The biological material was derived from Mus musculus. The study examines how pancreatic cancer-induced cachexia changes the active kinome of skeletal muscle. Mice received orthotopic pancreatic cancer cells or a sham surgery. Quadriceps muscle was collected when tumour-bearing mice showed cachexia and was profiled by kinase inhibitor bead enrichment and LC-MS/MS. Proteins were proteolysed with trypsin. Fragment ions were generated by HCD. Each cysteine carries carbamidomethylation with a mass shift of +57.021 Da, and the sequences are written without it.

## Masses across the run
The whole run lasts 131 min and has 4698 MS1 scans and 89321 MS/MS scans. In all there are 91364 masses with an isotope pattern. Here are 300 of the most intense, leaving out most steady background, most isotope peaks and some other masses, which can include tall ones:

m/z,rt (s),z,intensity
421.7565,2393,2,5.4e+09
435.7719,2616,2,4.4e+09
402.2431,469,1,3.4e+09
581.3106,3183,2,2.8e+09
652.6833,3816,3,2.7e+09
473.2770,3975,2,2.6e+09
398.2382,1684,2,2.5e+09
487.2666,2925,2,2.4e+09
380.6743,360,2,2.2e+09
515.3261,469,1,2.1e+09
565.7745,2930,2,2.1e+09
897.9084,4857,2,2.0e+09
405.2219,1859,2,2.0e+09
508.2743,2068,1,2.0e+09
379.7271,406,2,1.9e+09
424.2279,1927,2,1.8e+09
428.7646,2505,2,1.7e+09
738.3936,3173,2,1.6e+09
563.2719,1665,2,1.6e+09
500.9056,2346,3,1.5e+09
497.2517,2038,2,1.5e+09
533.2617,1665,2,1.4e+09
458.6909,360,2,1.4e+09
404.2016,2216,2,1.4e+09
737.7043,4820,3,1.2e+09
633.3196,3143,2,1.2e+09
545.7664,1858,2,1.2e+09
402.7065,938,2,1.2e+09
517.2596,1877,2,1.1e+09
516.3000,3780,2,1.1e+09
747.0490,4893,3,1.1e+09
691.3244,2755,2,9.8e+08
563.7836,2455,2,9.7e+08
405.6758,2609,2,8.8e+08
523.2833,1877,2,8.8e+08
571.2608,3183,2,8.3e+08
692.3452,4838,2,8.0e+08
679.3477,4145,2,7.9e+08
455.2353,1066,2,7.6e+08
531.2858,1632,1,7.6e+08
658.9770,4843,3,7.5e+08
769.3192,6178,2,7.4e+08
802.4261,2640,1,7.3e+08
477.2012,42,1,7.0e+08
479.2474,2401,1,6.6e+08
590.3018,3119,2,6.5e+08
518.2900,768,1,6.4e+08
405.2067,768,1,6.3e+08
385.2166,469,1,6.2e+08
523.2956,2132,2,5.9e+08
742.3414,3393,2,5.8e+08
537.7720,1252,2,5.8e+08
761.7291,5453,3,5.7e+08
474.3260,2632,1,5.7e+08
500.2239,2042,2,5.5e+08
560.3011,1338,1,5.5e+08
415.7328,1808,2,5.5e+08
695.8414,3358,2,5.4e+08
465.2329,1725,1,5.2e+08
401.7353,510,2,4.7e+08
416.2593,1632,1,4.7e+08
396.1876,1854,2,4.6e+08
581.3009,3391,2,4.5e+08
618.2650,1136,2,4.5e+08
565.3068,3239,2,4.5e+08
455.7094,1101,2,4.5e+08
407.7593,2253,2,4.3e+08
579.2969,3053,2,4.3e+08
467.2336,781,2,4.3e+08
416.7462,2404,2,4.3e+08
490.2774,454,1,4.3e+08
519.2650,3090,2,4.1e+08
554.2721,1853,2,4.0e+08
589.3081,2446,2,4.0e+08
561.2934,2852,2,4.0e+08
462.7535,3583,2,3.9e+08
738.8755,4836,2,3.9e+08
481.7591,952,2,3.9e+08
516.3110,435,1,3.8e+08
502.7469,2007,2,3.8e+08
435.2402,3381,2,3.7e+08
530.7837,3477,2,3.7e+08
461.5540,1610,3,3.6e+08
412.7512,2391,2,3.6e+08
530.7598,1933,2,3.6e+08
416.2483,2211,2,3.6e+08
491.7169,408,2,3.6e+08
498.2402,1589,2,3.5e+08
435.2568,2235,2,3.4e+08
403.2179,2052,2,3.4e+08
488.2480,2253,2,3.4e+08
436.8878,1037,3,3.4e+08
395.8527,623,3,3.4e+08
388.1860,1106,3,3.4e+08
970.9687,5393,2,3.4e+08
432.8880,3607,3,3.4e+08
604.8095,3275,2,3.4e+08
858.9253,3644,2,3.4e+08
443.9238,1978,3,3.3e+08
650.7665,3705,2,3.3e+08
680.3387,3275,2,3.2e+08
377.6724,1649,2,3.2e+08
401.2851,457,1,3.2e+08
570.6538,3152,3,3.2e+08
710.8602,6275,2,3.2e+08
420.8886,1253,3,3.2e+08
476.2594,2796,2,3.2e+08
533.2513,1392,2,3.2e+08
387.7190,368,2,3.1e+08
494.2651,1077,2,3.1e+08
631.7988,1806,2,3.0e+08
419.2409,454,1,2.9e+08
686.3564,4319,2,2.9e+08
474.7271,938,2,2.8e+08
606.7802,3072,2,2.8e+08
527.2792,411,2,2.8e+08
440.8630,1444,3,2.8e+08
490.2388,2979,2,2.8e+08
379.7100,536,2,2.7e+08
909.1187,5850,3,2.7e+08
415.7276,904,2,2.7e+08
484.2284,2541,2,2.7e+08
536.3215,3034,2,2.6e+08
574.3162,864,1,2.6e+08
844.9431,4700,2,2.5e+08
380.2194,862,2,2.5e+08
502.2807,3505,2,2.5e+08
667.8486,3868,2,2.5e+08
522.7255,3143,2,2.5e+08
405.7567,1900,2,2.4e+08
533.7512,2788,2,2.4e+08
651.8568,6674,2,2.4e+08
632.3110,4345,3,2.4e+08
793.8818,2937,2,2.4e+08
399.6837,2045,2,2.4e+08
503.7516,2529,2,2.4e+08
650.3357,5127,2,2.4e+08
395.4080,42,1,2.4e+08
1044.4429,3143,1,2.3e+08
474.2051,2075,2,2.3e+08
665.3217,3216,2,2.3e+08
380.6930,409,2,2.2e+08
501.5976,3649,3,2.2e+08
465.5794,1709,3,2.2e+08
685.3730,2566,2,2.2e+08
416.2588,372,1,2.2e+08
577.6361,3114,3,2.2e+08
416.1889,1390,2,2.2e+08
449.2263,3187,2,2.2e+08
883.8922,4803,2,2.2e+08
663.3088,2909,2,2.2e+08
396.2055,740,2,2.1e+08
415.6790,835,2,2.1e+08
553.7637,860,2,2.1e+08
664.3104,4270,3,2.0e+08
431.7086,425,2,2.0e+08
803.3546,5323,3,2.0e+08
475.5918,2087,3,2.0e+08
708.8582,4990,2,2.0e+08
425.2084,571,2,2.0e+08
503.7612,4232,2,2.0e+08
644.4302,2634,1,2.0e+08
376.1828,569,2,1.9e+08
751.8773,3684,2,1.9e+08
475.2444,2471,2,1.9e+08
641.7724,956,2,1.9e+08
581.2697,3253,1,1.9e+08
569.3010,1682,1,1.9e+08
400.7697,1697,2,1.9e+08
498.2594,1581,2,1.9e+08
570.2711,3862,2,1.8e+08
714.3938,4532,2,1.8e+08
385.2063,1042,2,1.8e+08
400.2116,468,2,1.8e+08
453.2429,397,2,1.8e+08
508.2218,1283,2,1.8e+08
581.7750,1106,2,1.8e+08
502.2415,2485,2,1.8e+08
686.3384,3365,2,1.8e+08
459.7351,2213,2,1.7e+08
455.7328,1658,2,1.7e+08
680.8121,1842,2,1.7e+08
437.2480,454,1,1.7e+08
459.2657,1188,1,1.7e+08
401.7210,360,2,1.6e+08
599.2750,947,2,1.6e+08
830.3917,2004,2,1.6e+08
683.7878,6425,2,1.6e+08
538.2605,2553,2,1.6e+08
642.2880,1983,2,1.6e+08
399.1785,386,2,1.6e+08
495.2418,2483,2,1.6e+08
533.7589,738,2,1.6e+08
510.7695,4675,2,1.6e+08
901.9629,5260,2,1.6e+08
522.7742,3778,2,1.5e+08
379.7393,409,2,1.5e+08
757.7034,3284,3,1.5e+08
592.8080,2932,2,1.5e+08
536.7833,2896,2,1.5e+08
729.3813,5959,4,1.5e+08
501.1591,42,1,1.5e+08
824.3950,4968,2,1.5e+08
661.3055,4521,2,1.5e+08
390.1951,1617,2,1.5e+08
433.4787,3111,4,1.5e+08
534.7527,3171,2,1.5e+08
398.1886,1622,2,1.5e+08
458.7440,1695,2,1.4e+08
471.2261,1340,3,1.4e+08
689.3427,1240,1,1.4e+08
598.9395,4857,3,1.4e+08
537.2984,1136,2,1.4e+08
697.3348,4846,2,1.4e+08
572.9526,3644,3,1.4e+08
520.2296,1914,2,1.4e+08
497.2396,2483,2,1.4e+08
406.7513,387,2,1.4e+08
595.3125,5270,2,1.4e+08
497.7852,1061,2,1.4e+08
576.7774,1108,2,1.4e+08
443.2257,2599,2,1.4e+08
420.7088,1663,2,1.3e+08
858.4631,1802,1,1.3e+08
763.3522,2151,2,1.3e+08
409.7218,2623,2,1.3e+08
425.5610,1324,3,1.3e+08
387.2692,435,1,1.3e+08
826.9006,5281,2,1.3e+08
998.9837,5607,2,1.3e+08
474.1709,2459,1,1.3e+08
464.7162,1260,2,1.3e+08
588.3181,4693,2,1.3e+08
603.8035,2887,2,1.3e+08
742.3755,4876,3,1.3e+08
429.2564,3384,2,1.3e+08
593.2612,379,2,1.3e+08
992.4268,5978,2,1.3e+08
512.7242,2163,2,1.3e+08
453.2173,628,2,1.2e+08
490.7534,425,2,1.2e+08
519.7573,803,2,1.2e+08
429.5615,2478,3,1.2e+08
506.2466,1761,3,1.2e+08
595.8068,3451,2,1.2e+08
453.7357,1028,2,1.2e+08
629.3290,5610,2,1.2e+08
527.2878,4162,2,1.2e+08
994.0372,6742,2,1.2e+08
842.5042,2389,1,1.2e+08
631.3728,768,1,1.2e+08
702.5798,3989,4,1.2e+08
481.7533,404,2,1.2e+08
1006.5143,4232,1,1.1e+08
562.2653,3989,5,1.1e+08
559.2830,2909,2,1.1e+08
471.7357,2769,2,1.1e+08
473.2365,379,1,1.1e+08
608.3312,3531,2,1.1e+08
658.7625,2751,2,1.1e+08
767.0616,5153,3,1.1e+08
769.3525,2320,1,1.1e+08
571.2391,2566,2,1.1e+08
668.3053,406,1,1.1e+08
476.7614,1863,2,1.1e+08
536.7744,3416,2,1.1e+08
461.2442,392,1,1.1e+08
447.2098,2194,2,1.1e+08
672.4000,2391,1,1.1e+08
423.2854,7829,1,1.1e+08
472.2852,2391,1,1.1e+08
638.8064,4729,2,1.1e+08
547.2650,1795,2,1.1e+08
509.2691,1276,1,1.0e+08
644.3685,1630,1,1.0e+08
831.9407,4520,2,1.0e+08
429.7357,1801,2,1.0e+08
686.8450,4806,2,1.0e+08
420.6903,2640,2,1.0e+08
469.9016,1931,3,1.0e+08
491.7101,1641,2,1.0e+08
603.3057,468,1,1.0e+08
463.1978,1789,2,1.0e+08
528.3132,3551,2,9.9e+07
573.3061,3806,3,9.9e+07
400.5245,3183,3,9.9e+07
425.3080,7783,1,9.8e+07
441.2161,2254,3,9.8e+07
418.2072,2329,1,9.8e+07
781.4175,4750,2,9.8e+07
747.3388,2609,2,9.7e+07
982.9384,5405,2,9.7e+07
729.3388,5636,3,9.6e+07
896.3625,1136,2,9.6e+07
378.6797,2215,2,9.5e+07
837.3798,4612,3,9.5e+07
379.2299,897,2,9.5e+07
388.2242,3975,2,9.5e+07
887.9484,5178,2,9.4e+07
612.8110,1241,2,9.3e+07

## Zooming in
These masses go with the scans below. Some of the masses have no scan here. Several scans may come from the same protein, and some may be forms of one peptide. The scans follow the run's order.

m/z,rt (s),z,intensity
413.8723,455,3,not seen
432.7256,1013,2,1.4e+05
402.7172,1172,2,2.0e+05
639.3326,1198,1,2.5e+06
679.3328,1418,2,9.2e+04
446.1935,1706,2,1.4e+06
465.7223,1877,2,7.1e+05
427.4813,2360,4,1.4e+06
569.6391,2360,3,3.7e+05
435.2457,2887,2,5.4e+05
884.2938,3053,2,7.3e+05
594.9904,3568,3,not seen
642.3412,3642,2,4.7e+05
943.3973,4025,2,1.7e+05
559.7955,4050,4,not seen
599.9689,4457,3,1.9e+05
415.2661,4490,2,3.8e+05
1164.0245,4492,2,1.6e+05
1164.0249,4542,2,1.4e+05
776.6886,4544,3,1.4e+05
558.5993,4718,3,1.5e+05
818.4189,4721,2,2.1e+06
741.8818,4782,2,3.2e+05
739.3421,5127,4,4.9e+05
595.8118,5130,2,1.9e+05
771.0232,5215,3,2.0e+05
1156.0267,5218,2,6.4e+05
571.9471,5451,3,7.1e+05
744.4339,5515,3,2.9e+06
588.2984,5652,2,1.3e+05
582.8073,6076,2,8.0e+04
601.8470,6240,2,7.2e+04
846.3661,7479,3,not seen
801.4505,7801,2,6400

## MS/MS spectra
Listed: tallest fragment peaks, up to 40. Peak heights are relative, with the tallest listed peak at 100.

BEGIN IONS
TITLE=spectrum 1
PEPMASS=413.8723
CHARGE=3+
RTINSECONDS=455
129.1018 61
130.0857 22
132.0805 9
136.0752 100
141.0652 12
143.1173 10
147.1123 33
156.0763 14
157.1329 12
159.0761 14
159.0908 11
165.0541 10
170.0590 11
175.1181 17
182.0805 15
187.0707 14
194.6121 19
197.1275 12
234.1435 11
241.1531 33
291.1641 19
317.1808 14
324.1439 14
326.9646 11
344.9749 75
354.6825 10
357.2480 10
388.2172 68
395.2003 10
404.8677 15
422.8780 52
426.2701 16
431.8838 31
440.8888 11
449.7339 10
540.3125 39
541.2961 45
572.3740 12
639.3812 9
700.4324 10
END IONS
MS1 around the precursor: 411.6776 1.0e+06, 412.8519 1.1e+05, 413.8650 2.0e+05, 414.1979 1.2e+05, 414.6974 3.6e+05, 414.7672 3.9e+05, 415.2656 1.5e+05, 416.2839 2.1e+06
Top candidate: WHQQRDPGSK picked at isotope +1 (secure)
Fragment ions: y1 147.11; y2 234.14; y3 291.16; y4 388.22; y4^2 194.61; b2 324.14; y1-18 129.10; y1-17 130.09; imm. W 159.09

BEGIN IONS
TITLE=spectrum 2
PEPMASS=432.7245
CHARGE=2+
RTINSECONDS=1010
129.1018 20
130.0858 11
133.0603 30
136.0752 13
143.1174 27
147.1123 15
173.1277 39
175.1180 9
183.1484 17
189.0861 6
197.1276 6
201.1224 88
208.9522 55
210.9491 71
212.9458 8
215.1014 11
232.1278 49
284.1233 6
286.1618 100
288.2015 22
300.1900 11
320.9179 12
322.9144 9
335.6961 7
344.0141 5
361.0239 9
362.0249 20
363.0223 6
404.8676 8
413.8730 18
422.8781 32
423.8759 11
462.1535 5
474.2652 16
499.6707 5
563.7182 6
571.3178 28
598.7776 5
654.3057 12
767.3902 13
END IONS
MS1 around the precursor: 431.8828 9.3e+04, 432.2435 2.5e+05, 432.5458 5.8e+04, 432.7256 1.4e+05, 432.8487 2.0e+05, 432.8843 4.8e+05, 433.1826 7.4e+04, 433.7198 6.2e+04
Top candidate: PLEQSYK (favoured)
Protein: Sarcalumenin (Srl, Q7TQ48), if the peptide is right
Fragment ions: y1 147.11; y5 654.31; y6 767.39; y1-18 129.10; y1-17 130.09; a2 183.15; imm. Y 136.08

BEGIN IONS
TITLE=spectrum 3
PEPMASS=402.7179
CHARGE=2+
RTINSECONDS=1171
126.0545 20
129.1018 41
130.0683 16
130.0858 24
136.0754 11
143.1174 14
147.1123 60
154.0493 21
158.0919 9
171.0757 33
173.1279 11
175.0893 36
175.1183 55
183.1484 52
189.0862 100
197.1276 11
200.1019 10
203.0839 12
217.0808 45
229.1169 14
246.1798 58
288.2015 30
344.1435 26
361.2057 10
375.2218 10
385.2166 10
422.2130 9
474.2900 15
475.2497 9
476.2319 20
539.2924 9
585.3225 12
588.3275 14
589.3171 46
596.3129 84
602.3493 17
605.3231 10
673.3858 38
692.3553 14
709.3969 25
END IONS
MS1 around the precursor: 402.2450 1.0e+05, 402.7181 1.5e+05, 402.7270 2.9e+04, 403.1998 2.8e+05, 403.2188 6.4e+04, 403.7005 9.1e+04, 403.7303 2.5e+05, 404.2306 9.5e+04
Top candidate: MAQVEVK (secure)
Protein: Laminin subunit beta-1 (Lamb1, P02469)
Fragment ions: y1 147.11; y2 246.18; y3 375.22; y4 474.29; y5 602.35; y6 673.39; b2 203.08; y1-18 129.10; y1-17 130.09; y5-17 585.32; a2 175.09

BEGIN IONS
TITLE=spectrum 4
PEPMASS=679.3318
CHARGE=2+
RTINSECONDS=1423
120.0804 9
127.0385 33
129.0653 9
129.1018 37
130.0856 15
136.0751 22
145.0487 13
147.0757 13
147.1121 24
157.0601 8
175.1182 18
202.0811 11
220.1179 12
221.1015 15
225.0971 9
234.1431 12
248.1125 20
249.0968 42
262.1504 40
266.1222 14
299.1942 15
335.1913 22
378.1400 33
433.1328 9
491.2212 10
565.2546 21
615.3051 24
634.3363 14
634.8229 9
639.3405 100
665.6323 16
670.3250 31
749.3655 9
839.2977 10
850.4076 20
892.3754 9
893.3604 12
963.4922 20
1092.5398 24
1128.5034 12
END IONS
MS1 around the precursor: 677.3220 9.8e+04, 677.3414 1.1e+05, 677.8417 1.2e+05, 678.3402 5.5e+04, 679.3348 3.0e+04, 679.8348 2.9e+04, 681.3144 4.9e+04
Top candidate: QHEITDGEITSK (secure)
Protein: Sarcalumenin (Srl, Q7TQ48)
Fragment ions: y1 147.11; y2 234.14; y3 335.19; y6 634.34; y7 749.37; y8 850.41; y9 963.49; y10 1092.54; y11^2 615.31; b2 266.12; y1-18 129.10; y1-17 130.09; b2-18 248.11; b2-17 249.10; b3-17 378.14; b4-17 491.22; b8-18 892.38; b8-17 893.36; prec-18^2 670.33

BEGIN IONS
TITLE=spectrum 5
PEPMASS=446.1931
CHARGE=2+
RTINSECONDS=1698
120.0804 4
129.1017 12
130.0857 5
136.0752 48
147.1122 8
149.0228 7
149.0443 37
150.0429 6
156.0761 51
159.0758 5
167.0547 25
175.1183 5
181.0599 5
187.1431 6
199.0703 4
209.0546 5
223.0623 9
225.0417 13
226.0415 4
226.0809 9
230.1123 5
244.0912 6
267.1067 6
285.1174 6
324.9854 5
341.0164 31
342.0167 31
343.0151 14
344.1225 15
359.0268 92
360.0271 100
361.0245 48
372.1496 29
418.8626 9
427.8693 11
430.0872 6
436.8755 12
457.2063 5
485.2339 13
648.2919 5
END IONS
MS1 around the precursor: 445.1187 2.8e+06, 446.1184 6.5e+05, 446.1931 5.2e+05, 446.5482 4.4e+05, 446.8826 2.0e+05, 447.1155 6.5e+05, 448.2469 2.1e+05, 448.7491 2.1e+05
Top candidate: ENYLSEH (secure)
Protein: Troponin I, fast skeletal muscle (Tnni2, P13412)
Fragment ions: y1 156.08; y2 285.12; y3 372.15; y4 485.23; y5 648.29; b2 244.09; y2-18 267.11; b2-18 226.08; imm. Y 136.08

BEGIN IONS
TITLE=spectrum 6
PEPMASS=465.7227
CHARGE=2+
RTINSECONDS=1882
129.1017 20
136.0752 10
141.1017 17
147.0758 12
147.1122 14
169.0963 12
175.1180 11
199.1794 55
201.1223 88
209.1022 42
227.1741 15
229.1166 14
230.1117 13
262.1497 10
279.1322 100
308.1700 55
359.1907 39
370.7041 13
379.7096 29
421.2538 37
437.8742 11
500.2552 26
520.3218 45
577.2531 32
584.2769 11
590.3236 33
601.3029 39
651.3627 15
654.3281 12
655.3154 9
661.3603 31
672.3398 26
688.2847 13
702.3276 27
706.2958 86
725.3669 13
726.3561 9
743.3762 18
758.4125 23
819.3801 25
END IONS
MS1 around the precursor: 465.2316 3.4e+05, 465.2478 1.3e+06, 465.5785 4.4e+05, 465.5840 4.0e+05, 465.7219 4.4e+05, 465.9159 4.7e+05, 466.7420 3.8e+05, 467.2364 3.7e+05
Top candidate: DIVEDPDK (probable)
Protein: Sarcalumenin (Srl, Q7TQ48)
Fragment ions: y1 147.11; y3 359.19; y6 702.33; b2 229.12; y1-18 129.10; a2 201.12

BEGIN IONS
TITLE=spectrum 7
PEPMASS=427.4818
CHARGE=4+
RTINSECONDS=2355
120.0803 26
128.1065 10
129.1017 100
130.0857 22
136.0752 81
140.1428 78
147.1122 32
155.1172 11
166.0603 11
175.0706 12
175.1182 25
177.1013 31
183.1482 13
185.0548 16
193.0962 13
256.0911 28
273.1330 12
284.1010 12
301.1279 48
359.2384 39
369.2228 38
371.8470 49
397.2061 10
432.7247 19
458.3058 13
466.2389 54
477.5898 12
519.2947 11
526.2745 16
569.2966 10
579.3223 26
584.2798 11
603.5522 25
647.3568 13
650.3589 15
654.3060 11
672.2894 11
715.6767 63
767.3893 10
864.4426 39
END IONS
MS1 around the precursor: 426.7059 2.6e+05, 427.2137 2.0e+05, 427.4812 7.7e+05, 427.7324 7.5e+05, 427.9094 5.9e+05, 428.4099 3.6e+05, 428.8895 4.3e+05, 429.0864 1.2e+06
Top candidate: IYHTSIKPLEQSYK (secure)
Protein: Sarcalumenin (Srl, Q7TQ48)
Fragment ions: y1 147.11; y3 397.21; y5 654.31; y6 767.39; y7 864.44; y7^2 432.72; y11^2 647.36; y12^3 477.59; y1-18 129.10; y1-17 130.09; b5-18 584.28; imm. Y 136.08

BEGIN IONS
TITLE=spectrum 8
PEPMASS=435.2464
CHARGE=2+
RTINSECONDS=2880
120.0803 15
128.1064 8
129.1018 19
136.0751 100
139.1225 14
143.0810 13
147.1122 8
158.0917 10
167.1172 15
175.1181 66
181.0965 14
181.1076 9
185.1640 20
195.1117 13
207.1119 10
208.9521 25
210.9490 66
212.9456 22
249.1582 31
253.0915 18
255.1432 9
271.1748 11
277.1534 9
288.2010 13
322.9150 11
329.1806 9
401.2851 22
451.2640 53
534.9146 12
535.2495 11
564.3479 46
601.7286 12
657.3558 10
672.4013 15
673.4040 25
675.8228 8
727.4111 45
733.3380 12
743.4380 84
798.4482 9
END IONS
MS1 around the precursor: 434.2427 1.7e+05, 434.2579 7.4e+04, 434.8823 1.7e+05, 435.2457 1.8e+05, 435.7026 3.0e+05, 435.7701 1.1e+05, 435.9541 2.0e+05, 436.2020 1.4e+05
Top candidate: AAYIYIR (secure)
Protein: NADH dehydrogenase [ubiquinone] flavoprotein 1, mitochondrial (Ndufv1, Q91YT0)
Fragment ions: y1 175.12; y2 288.20; y3 451.26; y4 564.35; y5 727.41; y6 798.45; b2 143.08; y1-17 158.09; y2-17 271.17; imm. Y 136.08

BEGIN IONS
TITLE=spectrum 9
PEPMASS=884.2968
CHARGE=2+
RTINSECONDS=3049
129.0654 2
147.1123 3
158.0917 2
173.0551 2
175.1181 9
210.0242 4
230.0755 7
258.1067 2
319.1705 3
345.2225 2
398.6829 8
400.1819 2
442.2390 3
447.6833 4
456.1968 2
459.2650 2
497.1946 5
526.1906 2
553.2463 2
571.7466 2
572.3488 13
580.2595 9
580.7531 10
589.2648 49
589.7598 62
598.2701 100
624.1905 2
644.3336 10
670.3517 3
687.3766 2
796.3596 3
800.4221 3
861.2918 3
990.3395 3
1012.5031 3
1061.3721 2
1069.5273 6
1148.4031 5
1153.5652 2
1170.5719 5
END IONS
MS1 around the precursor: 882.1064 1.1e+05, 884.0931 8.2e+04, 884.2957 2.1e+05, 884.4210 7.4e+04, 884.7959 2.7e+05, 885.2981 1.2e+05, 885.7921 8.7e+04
Top candidate: DGGADGM[Oxidation]SAECECNIK, carrying a calcium ion in place of two protons (+37.947 Da) at an undetermined site (uncertain)
Protein: Desmoglein-1 (DSG1, Q02413, Homo sapiens), a common contaminant, if the peptide is right
Fragment ions: y1 147.11; y6 861.29; y7 990.34; y8 1061.37; y9 1148.40; b2 173.06; b3 230.08

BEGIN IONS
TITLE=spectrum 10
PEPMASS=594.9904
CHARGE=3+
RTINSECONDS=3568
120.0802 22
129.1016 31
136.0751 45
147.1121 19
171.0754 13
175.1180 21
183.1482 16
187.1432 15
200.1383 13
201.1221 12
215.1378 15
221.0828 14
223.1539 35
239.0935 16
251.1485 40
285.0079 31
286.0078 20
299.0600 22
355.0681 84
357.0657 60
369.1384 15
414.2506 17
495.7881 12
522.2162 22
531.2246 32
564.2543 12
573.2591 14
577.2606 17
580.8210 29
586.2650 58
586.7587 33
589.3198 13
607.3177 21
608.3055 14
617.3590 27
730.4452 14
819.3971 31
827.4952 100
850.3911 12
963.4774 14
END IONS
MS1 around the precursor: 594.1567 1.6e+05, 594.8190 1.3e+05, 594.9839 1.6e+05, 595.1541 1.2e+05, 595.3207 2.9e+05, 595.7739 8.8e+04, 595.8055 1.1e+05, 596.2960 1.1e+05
Top candidate: HLEINPDHPIVETLR (probable)
Protein: Heat shock protein HSP 90-beta (Hsp90ab1, P11499)
Fragment ions: y1 175.12; y5 617.36; y6 730.45; y7 827.50; y7^2 414.25; b2 251.15; b5 607.32; b7 819.40; a2 223.15

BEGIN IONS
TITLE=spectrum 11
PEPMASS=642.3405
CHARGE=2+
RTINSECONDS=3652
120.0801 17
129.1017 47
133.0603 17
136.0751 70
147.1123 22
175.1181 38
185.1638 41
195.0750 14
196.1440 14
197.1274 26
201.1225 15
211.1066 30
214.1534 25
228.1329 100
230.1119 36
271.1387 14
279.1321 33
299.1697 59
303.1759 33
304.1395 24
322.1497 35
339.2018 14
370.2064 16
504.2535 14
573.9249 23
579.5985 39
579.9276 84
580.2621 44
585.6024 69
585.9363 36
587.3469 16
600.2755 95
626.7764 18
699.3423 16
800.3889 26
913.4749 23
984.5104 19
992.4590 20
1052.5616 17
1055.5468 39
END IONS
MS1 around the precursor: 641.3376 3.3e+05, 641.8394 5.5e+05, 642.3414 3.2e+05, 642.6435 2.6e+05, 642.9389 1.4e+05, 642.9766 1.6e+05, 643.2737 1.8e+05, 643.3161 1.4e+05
Top candidate: NLAAIQTHTGEK picked at isotope +1 (probable)
Protein: PR domain containing 5 (Prdm5, Q9D1T8)
Fragment ions: y1 147.11; y7 800.39; y8 913.47; y9 984.51; y10 1055.55; b2 228.13; b3 299.17; b4 370.21; y1-18 129.10; b2-17 211.11

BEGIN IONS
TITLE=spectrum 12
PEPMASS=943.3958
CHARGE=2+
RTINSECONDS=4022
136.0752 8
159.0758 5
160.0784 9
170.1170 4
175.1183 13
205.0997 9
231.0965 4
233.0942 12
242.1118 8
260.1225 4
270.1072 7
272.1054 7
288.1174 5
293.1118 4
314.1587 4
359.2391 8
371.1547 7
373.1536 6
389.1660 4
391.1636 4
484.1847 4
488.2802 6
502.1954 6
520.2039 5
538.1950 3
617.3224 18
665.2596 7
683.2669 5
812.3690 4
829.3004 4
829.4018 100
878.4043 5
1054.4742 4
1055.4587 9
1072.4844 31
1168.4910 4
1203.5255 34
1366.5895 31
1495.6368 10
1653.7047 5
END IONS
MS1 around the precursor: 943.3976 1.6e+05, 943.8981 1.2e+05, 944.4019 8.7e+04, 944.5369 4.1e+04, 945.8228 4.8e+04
Top candidate: MTGTEYMQDPDEEALR (secure)
Protein: LIM domain-binding protein 3 (Ldb3, Q9JKS4)
Fragment ions: y1 175.12; y3 359.24; y4 488.28; y5 617.32; y7 829.40; y9 1072.48; y10 1203.53; y11 1366.59; y12 1495.64; y14 1653.70; b2 233.09; b4 391.16; b5 520.20; b6 683.27; y7-17 812.37; y9-18 1054.47; y9-17 1055.46; b3-18 272.11; b4-18 373.15; b5-18 502.20; b6-18 665.26; a2 205.10; int. TG 159.08; int. TE 231.10; int. TGT-18 242.11; int. TGT 260.12; int. GTE-18 270.11; int. GTE 288.12; int. EY 293.11; int. TGTE 389.17; int. YMQD 538.20; imm. Y 136.08

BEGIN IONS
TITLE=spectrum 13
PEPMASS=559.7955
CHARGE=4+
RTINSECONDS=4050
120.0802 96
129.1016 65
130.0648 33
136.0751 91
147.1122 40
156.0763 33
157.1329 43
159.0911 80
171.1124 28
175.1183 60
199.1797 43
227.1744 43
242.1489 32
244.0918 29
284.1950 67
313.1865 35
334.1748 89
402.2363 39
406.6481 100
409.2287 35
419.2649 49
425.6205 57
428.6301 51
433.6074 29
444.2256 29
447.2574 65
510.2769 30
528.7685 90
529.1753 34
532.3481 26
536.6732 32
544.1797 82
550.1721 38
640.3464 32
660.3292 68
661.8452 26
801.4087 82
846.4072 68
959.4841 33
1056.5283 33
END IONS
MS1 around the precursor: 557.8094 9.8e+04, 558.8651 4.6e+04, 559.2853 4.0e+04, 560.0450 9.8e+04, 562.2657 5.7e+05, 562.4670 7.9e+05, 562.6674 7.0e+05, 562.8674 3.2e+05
Top candidate: QALMPVILQDAPSAPGHTPHR (probable)
Protein: Serine/threonine-protein kinase D2 (Prkd2, Q8BZ03)
Fragment ions: y1 175.12; y3 409.23; y4 510.28; y7 801.41; y9 959.48; y10 1056.53; y10^2 528.77; b3 313.19; b4 444.23; b6 640.35

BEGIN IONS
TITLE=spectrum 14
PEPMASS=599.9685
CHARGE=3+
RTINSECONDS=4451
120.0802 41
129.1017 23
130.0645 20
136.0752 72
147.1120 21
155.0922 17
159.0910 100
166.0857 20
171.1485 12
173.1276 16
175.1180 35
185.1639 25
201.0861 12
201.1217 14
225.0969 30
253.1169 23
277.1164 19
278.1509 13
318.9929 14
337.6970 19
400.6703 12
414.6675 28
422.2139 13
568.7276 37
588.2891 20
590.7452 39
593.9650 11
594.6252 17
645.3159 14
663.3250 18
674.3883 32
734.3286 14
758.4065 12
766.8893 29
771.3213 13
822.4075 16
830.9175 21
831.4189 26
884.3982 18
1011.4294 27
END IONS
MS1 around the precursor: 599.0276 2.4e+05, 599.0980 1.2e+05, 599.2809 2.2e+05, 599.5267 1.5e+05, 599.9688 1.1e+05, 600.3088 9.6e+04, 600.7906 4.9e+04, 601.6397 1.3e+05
Top candidate: HQGLPQEVLNENLLR plus a potassium ion in place of a proton (+37.956 Da), site not determined (outside chance)
Protein: Alpha-S1-casein (CSN1S1, P02662, Bos taurus), a common contaminant, if the peptide is right
Fragment ions: y1 175.12; y6 758.41; y13^2 766.89; y14^2 830.92; b7^2 414.67; y14-17^2 822.41; prec-18^3 593.97; y14^2 M+1 831.42

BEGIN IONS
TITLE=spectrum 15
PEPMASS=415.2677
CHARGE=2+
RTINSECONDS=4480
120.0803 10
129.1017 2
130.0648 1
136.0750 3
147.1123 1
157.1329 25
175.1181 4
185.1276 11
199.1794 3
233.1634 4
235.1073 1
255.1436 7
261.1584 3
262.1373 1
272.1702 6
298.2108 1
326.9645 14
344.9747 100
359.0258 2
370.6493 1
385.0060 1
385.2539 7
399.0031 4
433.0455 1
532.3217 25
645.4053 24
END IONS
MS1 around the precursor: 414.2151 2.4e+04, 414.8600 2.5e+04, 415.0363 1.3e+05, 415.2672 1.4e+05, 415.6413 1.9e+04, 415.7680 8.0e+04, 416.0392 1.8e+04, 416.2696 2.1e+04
Top candidate: ALLFIPR (probable)
Protein: Heat shock protein HSP 90-beta (Hsp90ab1, P11499) (or a close relative)
Fragment ions: y1 175.12; y2 272.17; y3 385.25; y4 532.32; y5 645.41; b2 185.13; b3 298.21; y2-17 255.14; a2 157.13; int. LF-28 233.16; int. LF 261.16; imm. F 120.08

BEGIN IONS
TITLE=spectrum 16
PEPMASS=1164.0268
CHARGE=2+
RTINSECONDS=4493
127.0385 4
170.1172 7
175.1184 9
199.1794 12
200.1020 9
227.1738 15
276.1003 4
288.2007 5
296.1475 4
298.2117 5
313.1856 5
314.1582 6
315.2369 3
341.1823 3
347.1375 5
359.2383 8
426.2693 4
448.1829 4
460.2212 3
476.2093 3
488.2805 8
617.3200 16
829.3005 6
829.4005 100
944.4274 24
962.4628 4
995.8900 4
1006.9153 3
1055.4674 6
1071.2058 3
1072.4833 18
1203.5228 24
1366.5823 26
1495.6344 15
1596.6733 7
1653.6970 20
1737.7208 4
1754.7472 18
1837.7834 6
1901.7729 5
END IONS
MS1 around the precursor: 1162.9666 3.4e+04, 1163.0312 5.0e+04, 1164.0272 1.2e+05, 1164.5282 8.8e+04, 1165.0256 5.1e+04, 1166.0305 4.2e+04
Compared with scan 12, this peptide measures about 441.26 Da heavier. The peaks in common include scan 12's y4, y5, y7, y9, y10, y11, y12 and y14.
Top candidate: ILAQM[Oxidation]TGTEYMQDPDEEALR (secure)
Protein: LIM domain-binding protein 3 (Ldb3, Q9JKS4)
Fragment ions: y1 175.12; y2 288.20; y3 359.24; y4 488.28; y5 617.32; y7 829.40; y8 944.43; y9 1072.48; y10 1203.52; y11 1366.58; y12 1495.63; y13 1596.67; y14 1653.70; y15 1754.75; y16 1901.77; b2 227.17; b3 298.21; b4 426.27; y9-17 1055.47; y15-17 1737.72; y16-64 1837.78; y17-17^2 1006.92; a2 199.18; int. AQ 200.10; int. QM[Oxidation] 276.10; int. LAQ 313.19; int. AQM[Oxidation] 347.14; int. AQM[Oxidation]T 448.18; int. LAQM[Oxidation] 460.22

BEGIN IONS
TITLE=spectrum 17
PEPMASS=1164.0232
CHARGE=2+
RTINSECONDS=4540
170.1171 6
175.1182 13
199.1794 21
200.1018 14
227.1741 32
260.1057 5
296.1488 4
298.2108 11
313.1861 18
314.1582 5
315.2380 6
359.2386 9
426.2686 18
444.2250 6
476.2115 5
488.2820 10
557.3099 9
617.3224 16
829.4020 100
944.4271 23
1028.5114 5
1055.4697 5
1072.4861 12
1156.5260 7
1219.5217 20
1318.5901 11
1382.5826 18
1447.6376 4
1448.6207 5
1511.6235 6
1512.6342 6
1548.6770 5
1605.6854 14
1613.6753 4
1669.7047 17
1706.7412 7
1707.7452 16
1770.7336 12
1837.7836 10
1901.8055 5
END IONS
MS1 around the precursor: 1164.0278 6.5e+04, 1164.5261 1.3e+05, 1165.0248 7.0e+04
Same precursor as scan 16. A modification may sit on another residue here, which would move the fragments between the two sites. Shared peaks include scan 16's b4, y1, y3, y4, y5, y7, y8 and y9.
Top candidate: ILAQMTGTEYM[Oxidation]QDPDEEALR (secure)
Protein: LIM domain-binding protein 3 (Ldb3, Q9JKS4)
Fragment ions: y1 175.12; y3 359.24; y4 488.28; y5 617.32; y7 829.40; y8 944.43; y9 1072.49; y10 1219.52; y11 1382.58; y12 1511.62; y14 1669.70; y15 1770.73; b2 227.17; b3 298.21; b4 426.27; b5 557.31; y11-64 1318.59; y13-64 1548.68; y14-64 1605.69; y15-64 1706.74; y16-64 1837.78; a2 199.18; int. AQ 200.10; int. QM 260.11; int. LAQ 313.19; int. LAQM 444.23; y12 M+1 1512.63

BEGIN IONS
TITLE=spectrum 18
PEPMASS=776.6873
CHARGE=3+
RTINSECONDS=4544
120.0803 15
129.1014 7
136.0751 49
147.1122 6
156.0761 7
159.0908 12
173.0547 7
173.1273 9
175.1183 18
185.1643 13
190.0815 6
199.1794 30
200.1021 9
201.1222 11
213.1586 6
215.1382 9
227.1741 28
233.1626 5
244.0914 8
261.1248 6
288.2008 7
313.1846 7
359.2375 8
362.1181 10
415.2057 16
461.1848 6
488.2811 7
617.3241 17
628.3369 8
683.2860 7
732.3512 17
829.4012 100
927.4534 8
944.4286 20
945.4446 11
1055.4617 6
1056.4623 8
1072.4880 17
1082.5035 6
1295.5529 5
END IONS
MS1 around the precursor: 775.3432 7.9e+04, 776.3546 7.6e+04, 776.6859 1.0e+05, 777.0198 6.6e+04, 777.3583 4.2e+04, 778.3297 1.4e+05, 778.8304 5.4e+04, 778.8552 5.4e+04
Top candidate: ILAQMTGTEYM[Oxidation]QDPDEEALR picked at isotope +1 (probable) / ILAQM[Oxidation]TGTEYMQDPDEEALR picked at isotope +1 (outside chance)
The doubt is over which residue is modified.
Protein: LIM domain-binding protein 3 (Ldb3, Q9JKS4)
Fragment ions (top candidate): y1 175.12; y2 288.20; y3 359.24; y4 488.28; y5 617.32; y6 732.35; y7 829.40; y7^2 415.21; y8 944.43; y9 1072.49; b2 227.17; y9-17 1055.46; y11-17^2 683.29; b9-18 927.45; a2 199.18; int. AQ 200.10; int. QD 244.09; int. LAQ 313.18; imm. Y 136.08; y9-17 M+1 1056.46

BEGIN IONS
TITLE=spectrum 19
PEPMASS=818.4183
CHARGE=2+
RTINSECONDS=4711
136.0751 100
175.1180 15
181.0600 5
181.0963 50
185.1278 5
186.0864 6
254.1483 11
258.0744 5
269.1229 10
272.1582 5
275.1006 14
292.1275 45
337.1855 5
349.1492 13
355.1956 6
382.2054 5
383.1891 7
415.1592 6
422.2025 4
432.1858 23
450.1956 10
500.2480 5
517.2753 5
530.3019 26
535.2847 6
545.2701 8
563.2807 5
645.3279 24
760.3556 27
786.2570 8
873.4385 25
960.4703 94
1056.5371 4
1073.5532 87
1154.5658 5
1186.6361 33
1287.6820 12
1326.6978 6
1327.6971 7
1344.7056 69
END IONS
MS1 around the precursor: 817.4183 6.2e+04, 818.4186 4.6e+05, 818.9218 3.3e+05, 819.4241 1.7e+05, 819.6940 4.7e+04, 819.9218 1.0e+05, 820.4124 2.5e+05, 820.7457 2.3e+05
Top candidate: YQGTILSIDDNLQR (secure)
Protein: Desmoglein-1 (DSG1, Q02413, Homo sapiens), a common contaminant
Fragment ions: y1 175.12; y4 530.30; y5 645.33; y6 760.36; y7 873.44; y8 960.47; y9 1073.55; y10 1186.64; y11 1287.68; y12 1344.71; b2 292.13; b3 349.15; b4 450.20; b5 563.28; y12-18 1326.70; b2-17 275.10; b4-18 432.19; b5-18 545.27; a4 422.20; a5 535.28; int. QG 186.09; int. GTI-18 254.15; int. GTI 272.16; imm. Y 136.08; y12-18 M+1 1327.70

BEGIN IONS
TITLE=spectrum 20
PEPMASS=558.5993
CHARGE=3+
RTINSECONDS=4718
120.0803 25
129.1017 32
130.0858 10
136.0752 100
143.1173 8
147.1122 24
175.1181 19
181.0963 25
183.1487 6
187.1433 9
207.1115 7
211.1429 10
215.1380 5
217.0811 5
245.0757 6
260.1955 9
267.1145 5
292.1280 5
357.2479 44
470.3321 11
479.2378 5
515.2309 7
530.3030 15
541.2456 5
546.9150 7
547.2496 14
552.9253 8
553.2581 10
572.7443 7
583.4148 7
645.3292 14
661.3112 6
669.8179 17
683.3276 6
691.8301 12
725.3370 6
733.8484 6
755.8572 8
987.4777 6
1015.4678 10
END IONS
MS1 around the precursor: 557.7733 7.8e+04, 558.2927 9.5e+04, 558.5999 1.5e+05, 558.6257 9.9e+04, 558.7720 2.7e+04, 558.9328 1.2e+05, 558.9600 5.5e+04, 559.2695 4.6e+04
Top candidate: YQGTILSIDDNLQR with a potassium ion in place of a proton (+37.956 Da); the site is not settled (uncertain)
Protein: Desmoglein-1 (DSG1, Q02413, Homo sapiens), a common contaminant, if the peptide is right
Fragment ions: y1 175.12; y4 530.30; y5 645.33; y12^2 691.83; y13^2 755.86; b2 292.13; y9-18^2 547.25; y12-17^2 683.33; prec-17^3 552.93; imm. Y 136.08; prec-17^3 M+1 553.26

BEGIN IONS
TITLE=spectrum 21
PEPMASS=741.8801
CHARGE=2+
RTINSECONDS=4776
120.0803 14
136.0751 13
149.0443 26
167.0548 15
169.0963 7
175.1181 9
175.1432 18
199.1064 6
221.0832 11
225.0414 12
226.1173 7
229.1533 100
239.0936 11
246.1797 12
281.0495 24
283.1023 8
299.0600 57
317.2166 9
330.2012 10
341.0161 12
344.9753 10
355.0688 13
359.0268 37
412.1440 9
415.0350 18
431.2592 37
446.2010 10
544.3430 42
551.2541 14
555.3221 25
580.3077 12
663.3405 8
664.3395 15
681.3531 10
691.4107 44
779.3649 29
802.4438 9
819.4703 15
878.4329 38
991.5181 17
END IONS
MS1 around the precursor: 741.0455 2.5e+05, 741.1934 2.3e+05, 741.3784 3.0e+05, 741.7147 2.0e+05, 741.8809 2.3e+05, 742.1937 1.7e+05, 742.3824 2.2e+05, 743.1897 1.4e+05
Top candidate: GAPAYNPTGPQVTPL (outside chance)
Protein: LIM domain-binding protein 3 (Ldb3, Q9JKS4), if the peptide is right
Fragment ions: y2 229.15; y3 330.20; b3 226.12; imm. Y 136.08

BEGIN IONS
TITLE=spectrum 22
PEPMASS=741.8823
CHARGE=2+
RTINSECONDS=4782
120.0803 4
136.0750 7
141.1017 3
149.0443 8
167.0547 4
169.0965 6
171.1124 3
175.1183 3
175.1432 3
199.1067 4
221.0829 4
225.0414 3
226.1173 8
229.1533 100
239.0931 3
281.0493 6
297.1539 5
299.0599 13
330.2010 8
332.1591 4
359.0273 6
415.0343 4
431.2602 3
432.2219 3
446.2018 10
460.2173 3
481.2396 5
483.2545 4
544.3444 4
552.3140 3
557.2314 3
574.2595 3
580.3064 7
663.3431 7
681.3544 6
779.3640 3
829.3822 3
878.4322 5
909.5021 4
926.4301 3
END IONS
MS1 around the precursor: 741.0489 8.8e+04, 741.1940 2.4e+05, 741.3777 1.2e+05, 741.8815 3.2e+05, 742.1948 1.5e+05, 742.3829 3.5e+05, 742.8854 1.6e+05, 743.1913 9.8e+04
Top candidate: GAPAYNPTGPQVTPL (secure)
Protein: LIM domain-binding protein 3 (Ldb3, Q9JKS4)
Fragment ions: y2 229.15; y3 330.20; y9 909.50; b3 226.12; b4 297.15; b5 460.22; b6 574.26; b9 829.38; b10 926.43; b6-17 557.23; a5 432.22; int. AP-28 141.10; int. AP 169.10; int. PT-28 171.11; int. PT 199.11; int. PAY 332.16; int. PAYN 446.20; int. PTGPQ 481.24; int. PTGPQV 580.31; imm. Y 136.08

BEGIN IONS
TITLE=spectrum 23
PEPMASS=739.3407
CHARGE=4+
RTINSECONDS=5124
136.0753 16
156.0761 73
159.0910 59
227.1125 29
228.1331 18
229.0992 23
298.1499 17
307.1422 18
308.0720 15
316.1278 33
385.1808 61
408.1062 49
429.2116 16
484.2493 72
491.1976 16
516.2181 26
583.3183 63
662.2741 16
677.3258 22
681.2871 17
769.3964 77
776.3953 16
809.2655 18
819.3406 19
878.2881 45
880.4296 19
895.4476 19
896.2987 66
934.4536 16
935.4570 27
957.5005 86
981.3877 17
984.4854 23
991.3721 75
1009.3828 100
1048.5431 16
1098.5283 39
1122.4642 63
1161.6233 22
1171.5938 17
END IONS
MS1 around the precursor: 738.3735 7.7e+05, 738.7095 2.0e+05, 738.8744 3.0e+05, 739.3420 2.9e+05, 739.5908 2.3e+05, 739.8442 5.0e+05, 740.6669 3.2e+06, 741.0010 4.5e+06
Top candidate: ENYLSEHCPPLHIPGSMSEVQELCK (uncertain)
Protein: Troponin I, fast skeletal muscle (Tnni2, P13412), if the peptide is right
Fragment ions: y2 307.14; y5 677.33; y6 776.40; b11-17^2 662.27; imm. Y 136.08

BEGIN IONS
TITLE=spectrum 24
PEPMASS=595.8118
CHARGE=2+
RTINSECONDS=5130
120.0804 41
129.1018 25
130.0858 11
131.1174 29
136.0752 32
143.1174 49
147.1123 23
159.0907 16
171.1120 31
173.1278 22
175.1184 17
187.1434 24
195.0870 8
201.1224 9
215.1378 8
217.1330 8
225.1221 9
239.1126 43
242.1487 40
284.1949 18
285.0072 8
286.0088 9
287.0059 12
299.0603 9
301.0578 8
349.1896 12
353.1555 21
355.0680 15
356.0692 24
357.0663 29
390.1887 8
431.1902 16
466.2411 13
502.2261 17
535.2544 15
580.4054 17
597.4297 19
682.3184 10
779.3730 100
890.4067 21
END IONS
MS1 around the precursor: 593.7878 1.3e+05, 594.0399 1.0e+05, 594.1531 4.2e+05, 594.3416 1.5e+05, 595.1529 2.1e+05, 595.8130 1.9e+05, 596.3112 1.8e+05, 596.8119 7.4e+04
Top candidate: GILQPFADAMK (secure)
Protein: NADH-ubiquinone oxidoreductase chain 1 (Mtnd1, P03888)
Fragment ions: y1 147.11; y3 349.19; y5 535.25; y6 682.32; y7 779.37; y7^2 390.19; b2 171.11; b3 284.19; y1-18 129.10; y1-17 130.09; y8-17 890.41; a2 143.12; int. LQ 242.15; int. PFAD 431.19; int. PFADA 502.23; imm. F 120.08

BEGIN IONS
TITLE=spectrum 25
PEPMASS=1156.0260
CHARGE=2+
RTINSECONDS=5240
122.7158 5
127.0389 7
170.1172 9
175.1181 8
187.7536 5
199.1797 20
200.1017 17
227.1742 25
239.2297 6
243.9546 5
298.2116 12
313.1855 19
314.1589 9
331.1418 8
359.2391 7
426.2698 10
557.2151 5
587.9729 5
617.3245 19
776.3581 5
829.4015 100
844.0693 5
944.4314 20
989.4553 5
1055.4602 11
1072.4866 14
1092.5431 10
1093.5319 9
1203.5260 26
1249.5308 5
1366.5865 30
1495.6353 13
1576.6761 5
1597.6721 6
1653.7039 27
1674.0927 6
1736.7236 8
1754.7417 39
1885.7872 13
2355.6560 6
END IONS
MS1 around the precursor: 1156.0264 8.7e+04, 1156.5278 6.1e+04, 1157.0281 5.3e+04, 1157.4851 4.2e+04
Against scan 17, the neutral mass is about 15.99 Da lighter. Recurring here: scan 17's b3, b4, y1, y3, y5, y7, y8 and y9. Shifted by that mass: that scan's y10 to 1203.53, y11 to 1366.59, y12 to 1495.64, y14 to 1653.70, y15 to 1754.74.
Top candidate: ILAQMTGTEYMQDPDEEALR (secure)
Protein: LIM domain-binding protein 3 (Ldb3, Q9JKS4)
Fragment ions: y1 175.12; y3 359.24; y5 617.32; y7 829.40; y8 944.43; y9 1072.49; y10 1203.53; y11 1366.59; y12 1495.64; y14 1653.70; y15 1754.74; y16 1885.79; b2 227.17; b3 298.21; b4 426.27; y9-17 1055.46; y15-18 1736.72; a2 199.18; int. AQ 200.10; int. LAQ 313.19; int. AQM 331.14

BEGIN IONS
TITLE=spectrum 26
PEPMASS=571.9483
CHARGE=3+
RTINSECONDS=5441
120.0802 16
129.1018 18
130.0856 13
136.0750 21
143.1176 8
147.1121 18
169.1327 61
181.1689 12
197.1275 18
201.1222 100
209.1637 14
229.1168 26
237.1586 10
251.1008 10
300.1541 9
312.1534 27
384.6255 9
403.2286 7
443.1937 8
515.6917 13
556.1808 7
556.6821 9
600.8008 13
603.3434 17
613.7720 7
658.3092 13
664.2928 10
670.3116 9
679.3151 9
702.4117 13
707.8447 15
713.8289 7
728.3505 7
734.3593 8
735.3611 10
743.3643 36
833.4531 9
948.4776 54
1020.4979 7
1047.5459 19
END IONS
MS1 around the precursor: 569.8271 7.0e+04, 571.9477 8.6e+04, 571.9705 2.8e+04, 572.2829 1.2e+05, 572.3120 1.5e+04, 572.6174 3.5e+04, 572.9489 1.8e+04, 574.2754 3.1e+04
Top candidate: DLAVDSASPVYQAVIK and a calcium ion in place of two protons (+37.947 Da), position not fixed by the fragments (uncertain)
Protein: LIM domain-binding protein 3 (Ldb3, Q9JKS4), if the peptide is right
Fragment ions: y1 147.11; y12^2 658.31; y13^2 707.84; y14^2 743.36; b2 229.12; b3 300.15; y1-18 129.10; y1-17 130.09; y14-18^2 734.36; a2 201.12; imm. Y 136.08

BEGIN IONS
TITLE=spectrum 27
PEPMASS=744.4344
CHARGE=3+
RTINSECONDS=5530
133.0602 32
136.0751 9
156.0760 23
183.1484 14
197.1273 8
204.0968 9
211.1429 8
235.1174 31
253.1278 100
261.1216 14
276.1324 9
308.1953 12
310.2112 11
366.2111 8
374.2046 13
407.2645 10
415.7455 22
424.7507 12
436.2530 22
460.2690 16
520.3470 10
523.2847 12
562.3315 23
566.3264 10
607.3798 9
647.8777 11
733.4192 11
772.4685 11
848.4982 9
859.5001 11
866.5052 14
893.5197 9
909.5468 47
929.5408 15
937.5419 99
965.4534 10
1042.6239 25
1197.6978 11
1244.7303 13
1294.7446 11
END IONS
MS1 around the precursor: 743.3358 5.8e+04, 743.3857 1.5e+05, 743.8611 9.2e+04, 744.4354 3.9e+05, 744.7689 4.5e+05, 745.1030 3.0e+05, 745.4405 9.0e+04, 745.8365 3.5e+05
Top candidate: RPIPISTTAPPIQSPLPVIPH (secure)
Protein: LIM domain-binding protein 3 (Ldb3, Q9JKS4)
Fragment ions: y1 156.08; y2 253.13; y3 366.21; y5 562.33; y7 772.47; y8 859.50; y11 1197.70; y12 1294.74; y12^2 647.88; b8 866.51; b9 937.54; b11^2 566.33; b12 1244.73; y2-18 235.12; b8-18 848.50; b8-18^2 424.75; b9-18^2 460.27; a9 909.55; int. PI-28 183.15; int. PV 197.13; int. PI 211.14; int. PIP 308.20; int. LPV 310.21; int. PLPV 407.26; int. PPIQ 436.25; int. PLPVI 520.35; int. PPIQS 523.28

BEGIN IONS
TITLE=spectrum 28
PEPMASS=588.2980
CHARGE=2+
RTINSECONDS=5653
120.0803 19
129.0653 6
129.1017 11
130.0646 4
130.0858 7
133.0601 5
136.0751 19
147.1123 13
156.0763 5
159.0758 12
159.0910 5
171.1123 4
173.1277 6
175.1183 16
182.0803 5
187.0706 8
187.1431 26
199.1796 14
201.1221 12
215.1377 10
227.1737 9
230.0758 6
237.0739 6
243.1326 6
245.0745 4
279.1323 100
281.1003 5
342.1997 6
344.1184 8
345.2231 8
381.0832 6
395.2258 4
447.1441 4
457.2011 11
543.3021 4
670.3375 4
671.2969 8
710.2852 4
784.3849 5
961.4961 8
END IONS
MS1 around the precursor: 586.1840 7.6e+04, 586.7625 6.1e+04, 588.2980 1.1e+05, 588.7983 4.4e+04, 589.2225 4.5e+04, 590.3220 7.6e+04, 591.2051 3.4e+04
Top candidate: ILDVNDNIPY (secure)
Protein: Desmoglein-1 (DSG1, Q02413, Homo sapiens) (or a close relative), a common contaminant
Fragment ions: y1 182.08; y2 279.13; b2 227.17; b3 342.20; b6 670.34; b7 784.38; a2 199.18; int. NDN 344.12; int. NDNI 457.20; imm. Y 136.08

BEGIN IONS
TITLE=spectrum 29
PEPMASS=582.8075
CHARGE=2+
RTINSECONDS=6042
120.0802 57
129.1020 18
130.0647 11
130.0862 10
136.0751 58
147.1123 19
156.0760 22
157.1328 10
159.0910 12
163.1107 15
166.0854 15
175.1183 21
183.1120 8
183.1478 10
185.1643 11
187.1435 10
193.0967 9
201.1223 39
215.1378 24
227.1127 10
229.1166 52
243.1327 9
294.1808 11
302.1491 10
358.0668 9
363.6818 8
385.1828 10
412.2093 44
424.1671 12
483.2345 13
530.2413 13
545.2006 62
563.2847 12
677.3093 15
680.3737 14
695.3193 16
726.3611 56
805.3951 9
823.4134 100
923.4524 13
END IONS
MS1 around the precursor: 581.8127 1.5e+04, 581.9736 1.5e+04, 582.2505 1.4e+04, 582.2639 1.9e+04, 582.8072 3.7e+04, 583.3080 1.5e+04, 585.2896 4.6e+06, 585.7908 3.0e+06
Top candidate: LDLPPGFMFK (probable)
Protein: Myc box-dependent-interacting protein 1 (Bin1, O08539)
Fragment ions: y1 147.11; y2 294.18; y6 726.36; y6^2 363.68; y7 823.41; y7^2 412.21; b2 229.12; y1-18 129.10; y1-17 130.09; a2 201.12; int. PGF 302.15; int. PPGFM 530.24; int. PPGFMF 677.31; imm. F 120.08

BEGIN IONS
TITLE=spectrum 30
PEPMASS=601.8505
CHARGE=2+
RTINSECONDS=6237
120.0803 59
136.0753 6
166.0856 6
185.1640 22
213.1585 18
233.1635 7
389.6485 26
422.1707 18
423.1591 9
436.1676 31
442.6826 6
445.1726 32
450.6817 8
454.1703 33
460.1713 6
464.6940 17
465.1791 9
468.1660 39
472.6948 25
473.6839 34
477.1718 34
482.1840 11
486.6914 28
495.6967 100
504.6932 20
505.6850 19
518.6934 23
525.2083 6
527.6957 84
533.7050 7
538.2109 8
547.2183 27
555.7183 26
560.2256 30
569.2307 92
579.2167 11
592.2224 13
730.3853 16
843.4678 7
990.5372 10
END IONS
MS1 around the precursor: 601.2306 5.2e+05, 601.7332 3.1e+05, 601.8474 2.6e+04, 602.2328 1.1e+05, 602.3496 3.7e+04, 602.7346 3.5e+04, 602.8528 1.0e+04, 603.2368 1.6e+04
Top candidate: VLFLGPWSVGK (uncertain)
Protein: Sarcalumenin (Srl, Q7TQ48), if the peptide is right
Fragment ions: y7 730.39; y8 843.47; y9 990.54; b2 213.16; a2 185.16; imm. F 120.08

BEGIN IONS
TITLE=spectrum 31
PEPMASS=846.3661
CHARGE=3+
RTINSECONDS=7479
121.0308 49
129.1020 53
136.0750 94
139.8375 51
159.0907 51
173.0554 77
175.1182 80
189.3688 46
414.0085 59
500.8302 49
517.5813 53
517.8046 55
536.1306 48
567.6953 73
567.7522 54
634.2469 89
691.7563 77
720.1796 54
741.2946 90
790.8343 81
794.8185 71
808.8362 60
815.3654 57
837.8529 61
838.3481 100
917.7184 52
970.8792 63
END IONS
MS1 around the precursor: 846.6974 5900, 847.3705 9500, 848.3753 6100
Top candidate: no reliable match

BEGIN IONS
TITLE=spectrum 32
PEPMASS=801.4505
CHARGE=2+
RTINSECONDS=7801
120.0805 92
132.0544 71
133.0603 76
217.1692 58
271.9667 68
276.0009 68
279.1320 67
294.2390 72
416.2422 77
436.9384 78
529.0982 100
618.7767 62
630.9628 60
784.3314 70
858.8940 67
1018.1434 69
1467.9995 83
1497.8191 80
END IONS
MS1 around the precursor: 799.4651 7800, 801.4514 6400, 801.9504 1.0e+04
Top candidate: no peptide assigned

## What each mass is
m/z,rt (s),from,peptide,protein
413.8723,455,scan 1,WHQQRDPGSK picked at isotope +1,-
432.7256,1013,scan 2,PLEQSYK (uncertain),"Srl, if the peptide is right"
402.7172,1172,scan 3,MAQVEVK,Lamb1
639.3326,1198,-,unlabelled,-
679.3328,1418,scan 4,QHEITDGEITSK,Srl
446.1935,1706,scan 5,ENYLSEH,Tnni2
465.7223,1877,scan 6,DIVEDPDK,Srl
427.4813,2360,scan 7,IYHTSIKPLEQSYK,Srl
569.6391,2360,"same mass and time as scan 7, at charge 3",IYHTSIKPLEQSYK,Srl
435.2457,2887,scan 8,AAYIYIR,Ndufv1
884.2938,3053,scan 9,DGGADGM[Oxidation]SAECECNIK with a calcium ion in place of two protons (+37.947 Da) (unlocalised) (only a guess),"DSG1 of Homo sapiens, a contaminant, if the peptide is right"
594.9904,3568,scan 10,HLEINPDHPIVETLR,Hsp90ab1
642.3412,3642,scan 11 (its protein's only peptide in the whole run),NLAAIQTHTGEK picked at isotope +1,Prdm5 (rests on one peptide)
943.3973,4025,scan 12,MTGTEYMQDPDEEALR,Ldb3
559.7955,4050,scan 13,QALMPVILQDAPSAPGHTPHR,Prkd2
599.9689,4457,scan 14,"HQGLPQEVLNENLLR plus a potassium ion in place of a proton (+37.956 Da), site not determined (only a guess)","CSN1S1 of Bos taurus, a contaminant, if the peptide is right"
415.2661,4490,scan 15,ALLFIPR,Hsp90ab1 (or a close relative)
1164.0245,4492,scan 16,ILAQM[Oxidation]TGTEYMQDPDEEALR,Ldb3
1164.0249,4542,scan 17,ILAQMTGTEYM[Oxidation]QDPDEEALR,Ldb3
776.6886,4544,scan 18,ILAQMTGTEYM[Oxidation]QDPDEEALR picked at isotope +1 (site uncertain),Ldb3
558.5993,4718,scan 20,YQGTILSIDDNLQR + a potassium ion in place of a proton (+37.956 Da) (site open) (only a guess),"DSG1 of Homo sapiens, a contaminant, if the peptide is right"
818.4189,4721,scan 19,YQGTILSIDDNLQR,"DSG1 of Homo sapiens, a contaminant"
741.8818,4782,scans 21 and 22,GAPAYNPTGPQVTPL,Ldb3
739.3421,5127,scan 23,ENYLSEHCPPLHIPGSMSEVQELCK (uncertain),"Tnni2, if the peptide is right"
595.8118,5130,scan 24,GILQPFADAMK,Mtnd1
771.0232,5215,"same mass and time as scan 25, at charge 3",ILAQMTGTEYMQDPDEEALR,Ldb3
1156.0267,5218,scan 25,ILAQMTGTEYMQDPDEEALR,Ldb3
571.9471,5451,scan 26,DLAVDSASPVYQAVIK + a calcium ion in place of two protons (+37.947 Da) (site open) (only a guess),"Ldb3, if the peptide is right"
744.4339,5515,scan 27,RPIPISTTAPPIQSPLPVIPH,Ldb3
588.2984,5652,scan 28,ILDVNDNIPY,"DSG1 of Homo sapiens (or a close relative), a contaminant"
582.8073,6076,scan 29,LDLPPGFMFK,Bin1
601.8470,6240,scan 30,VLFLGPWSVGK (uncertain),"Srl, if the peptide is right"
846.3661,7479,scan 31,unlabelled,-
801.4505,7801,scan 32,unlabelled,-

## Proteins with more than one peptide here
- Scans 4, 6 and 7: 3 peptides of Sarcalumenin (Srl, Q7TQ48). These scans cover residues 62-75, 81-92 and 369-376 of its 472 residues. Scans 2 and 30 may belong here too.
- Scans 10 and 15: 2 peptides of Heat shock protein HSP 90-beta (Hsp90ab1, P11499). These scans cover residues 331-337 and 625-639 of its 724 residues. 1 of the peptides could also come from a close relative.
- Scans 12, 16, 17, 18, 22, 25 and 27: 4 peptides of LIM domain-binding protein 3 (Ldb3, Q9JKS4). These scans cover residues 85-105, 274-293 and 513-527 of its 723 residues. Scans 21 and 26 may belong here too.
- Scans 19 and 28: 2 peptides of Desmoglein-1 (DSG1, Q02413, Homo sapiens), a common contaminant. These scans cover residues 259-268 and 460-473 of its 1049 residues. 1 of the peptides could also come from a close relative. Scans 9 and 20 may belong here too.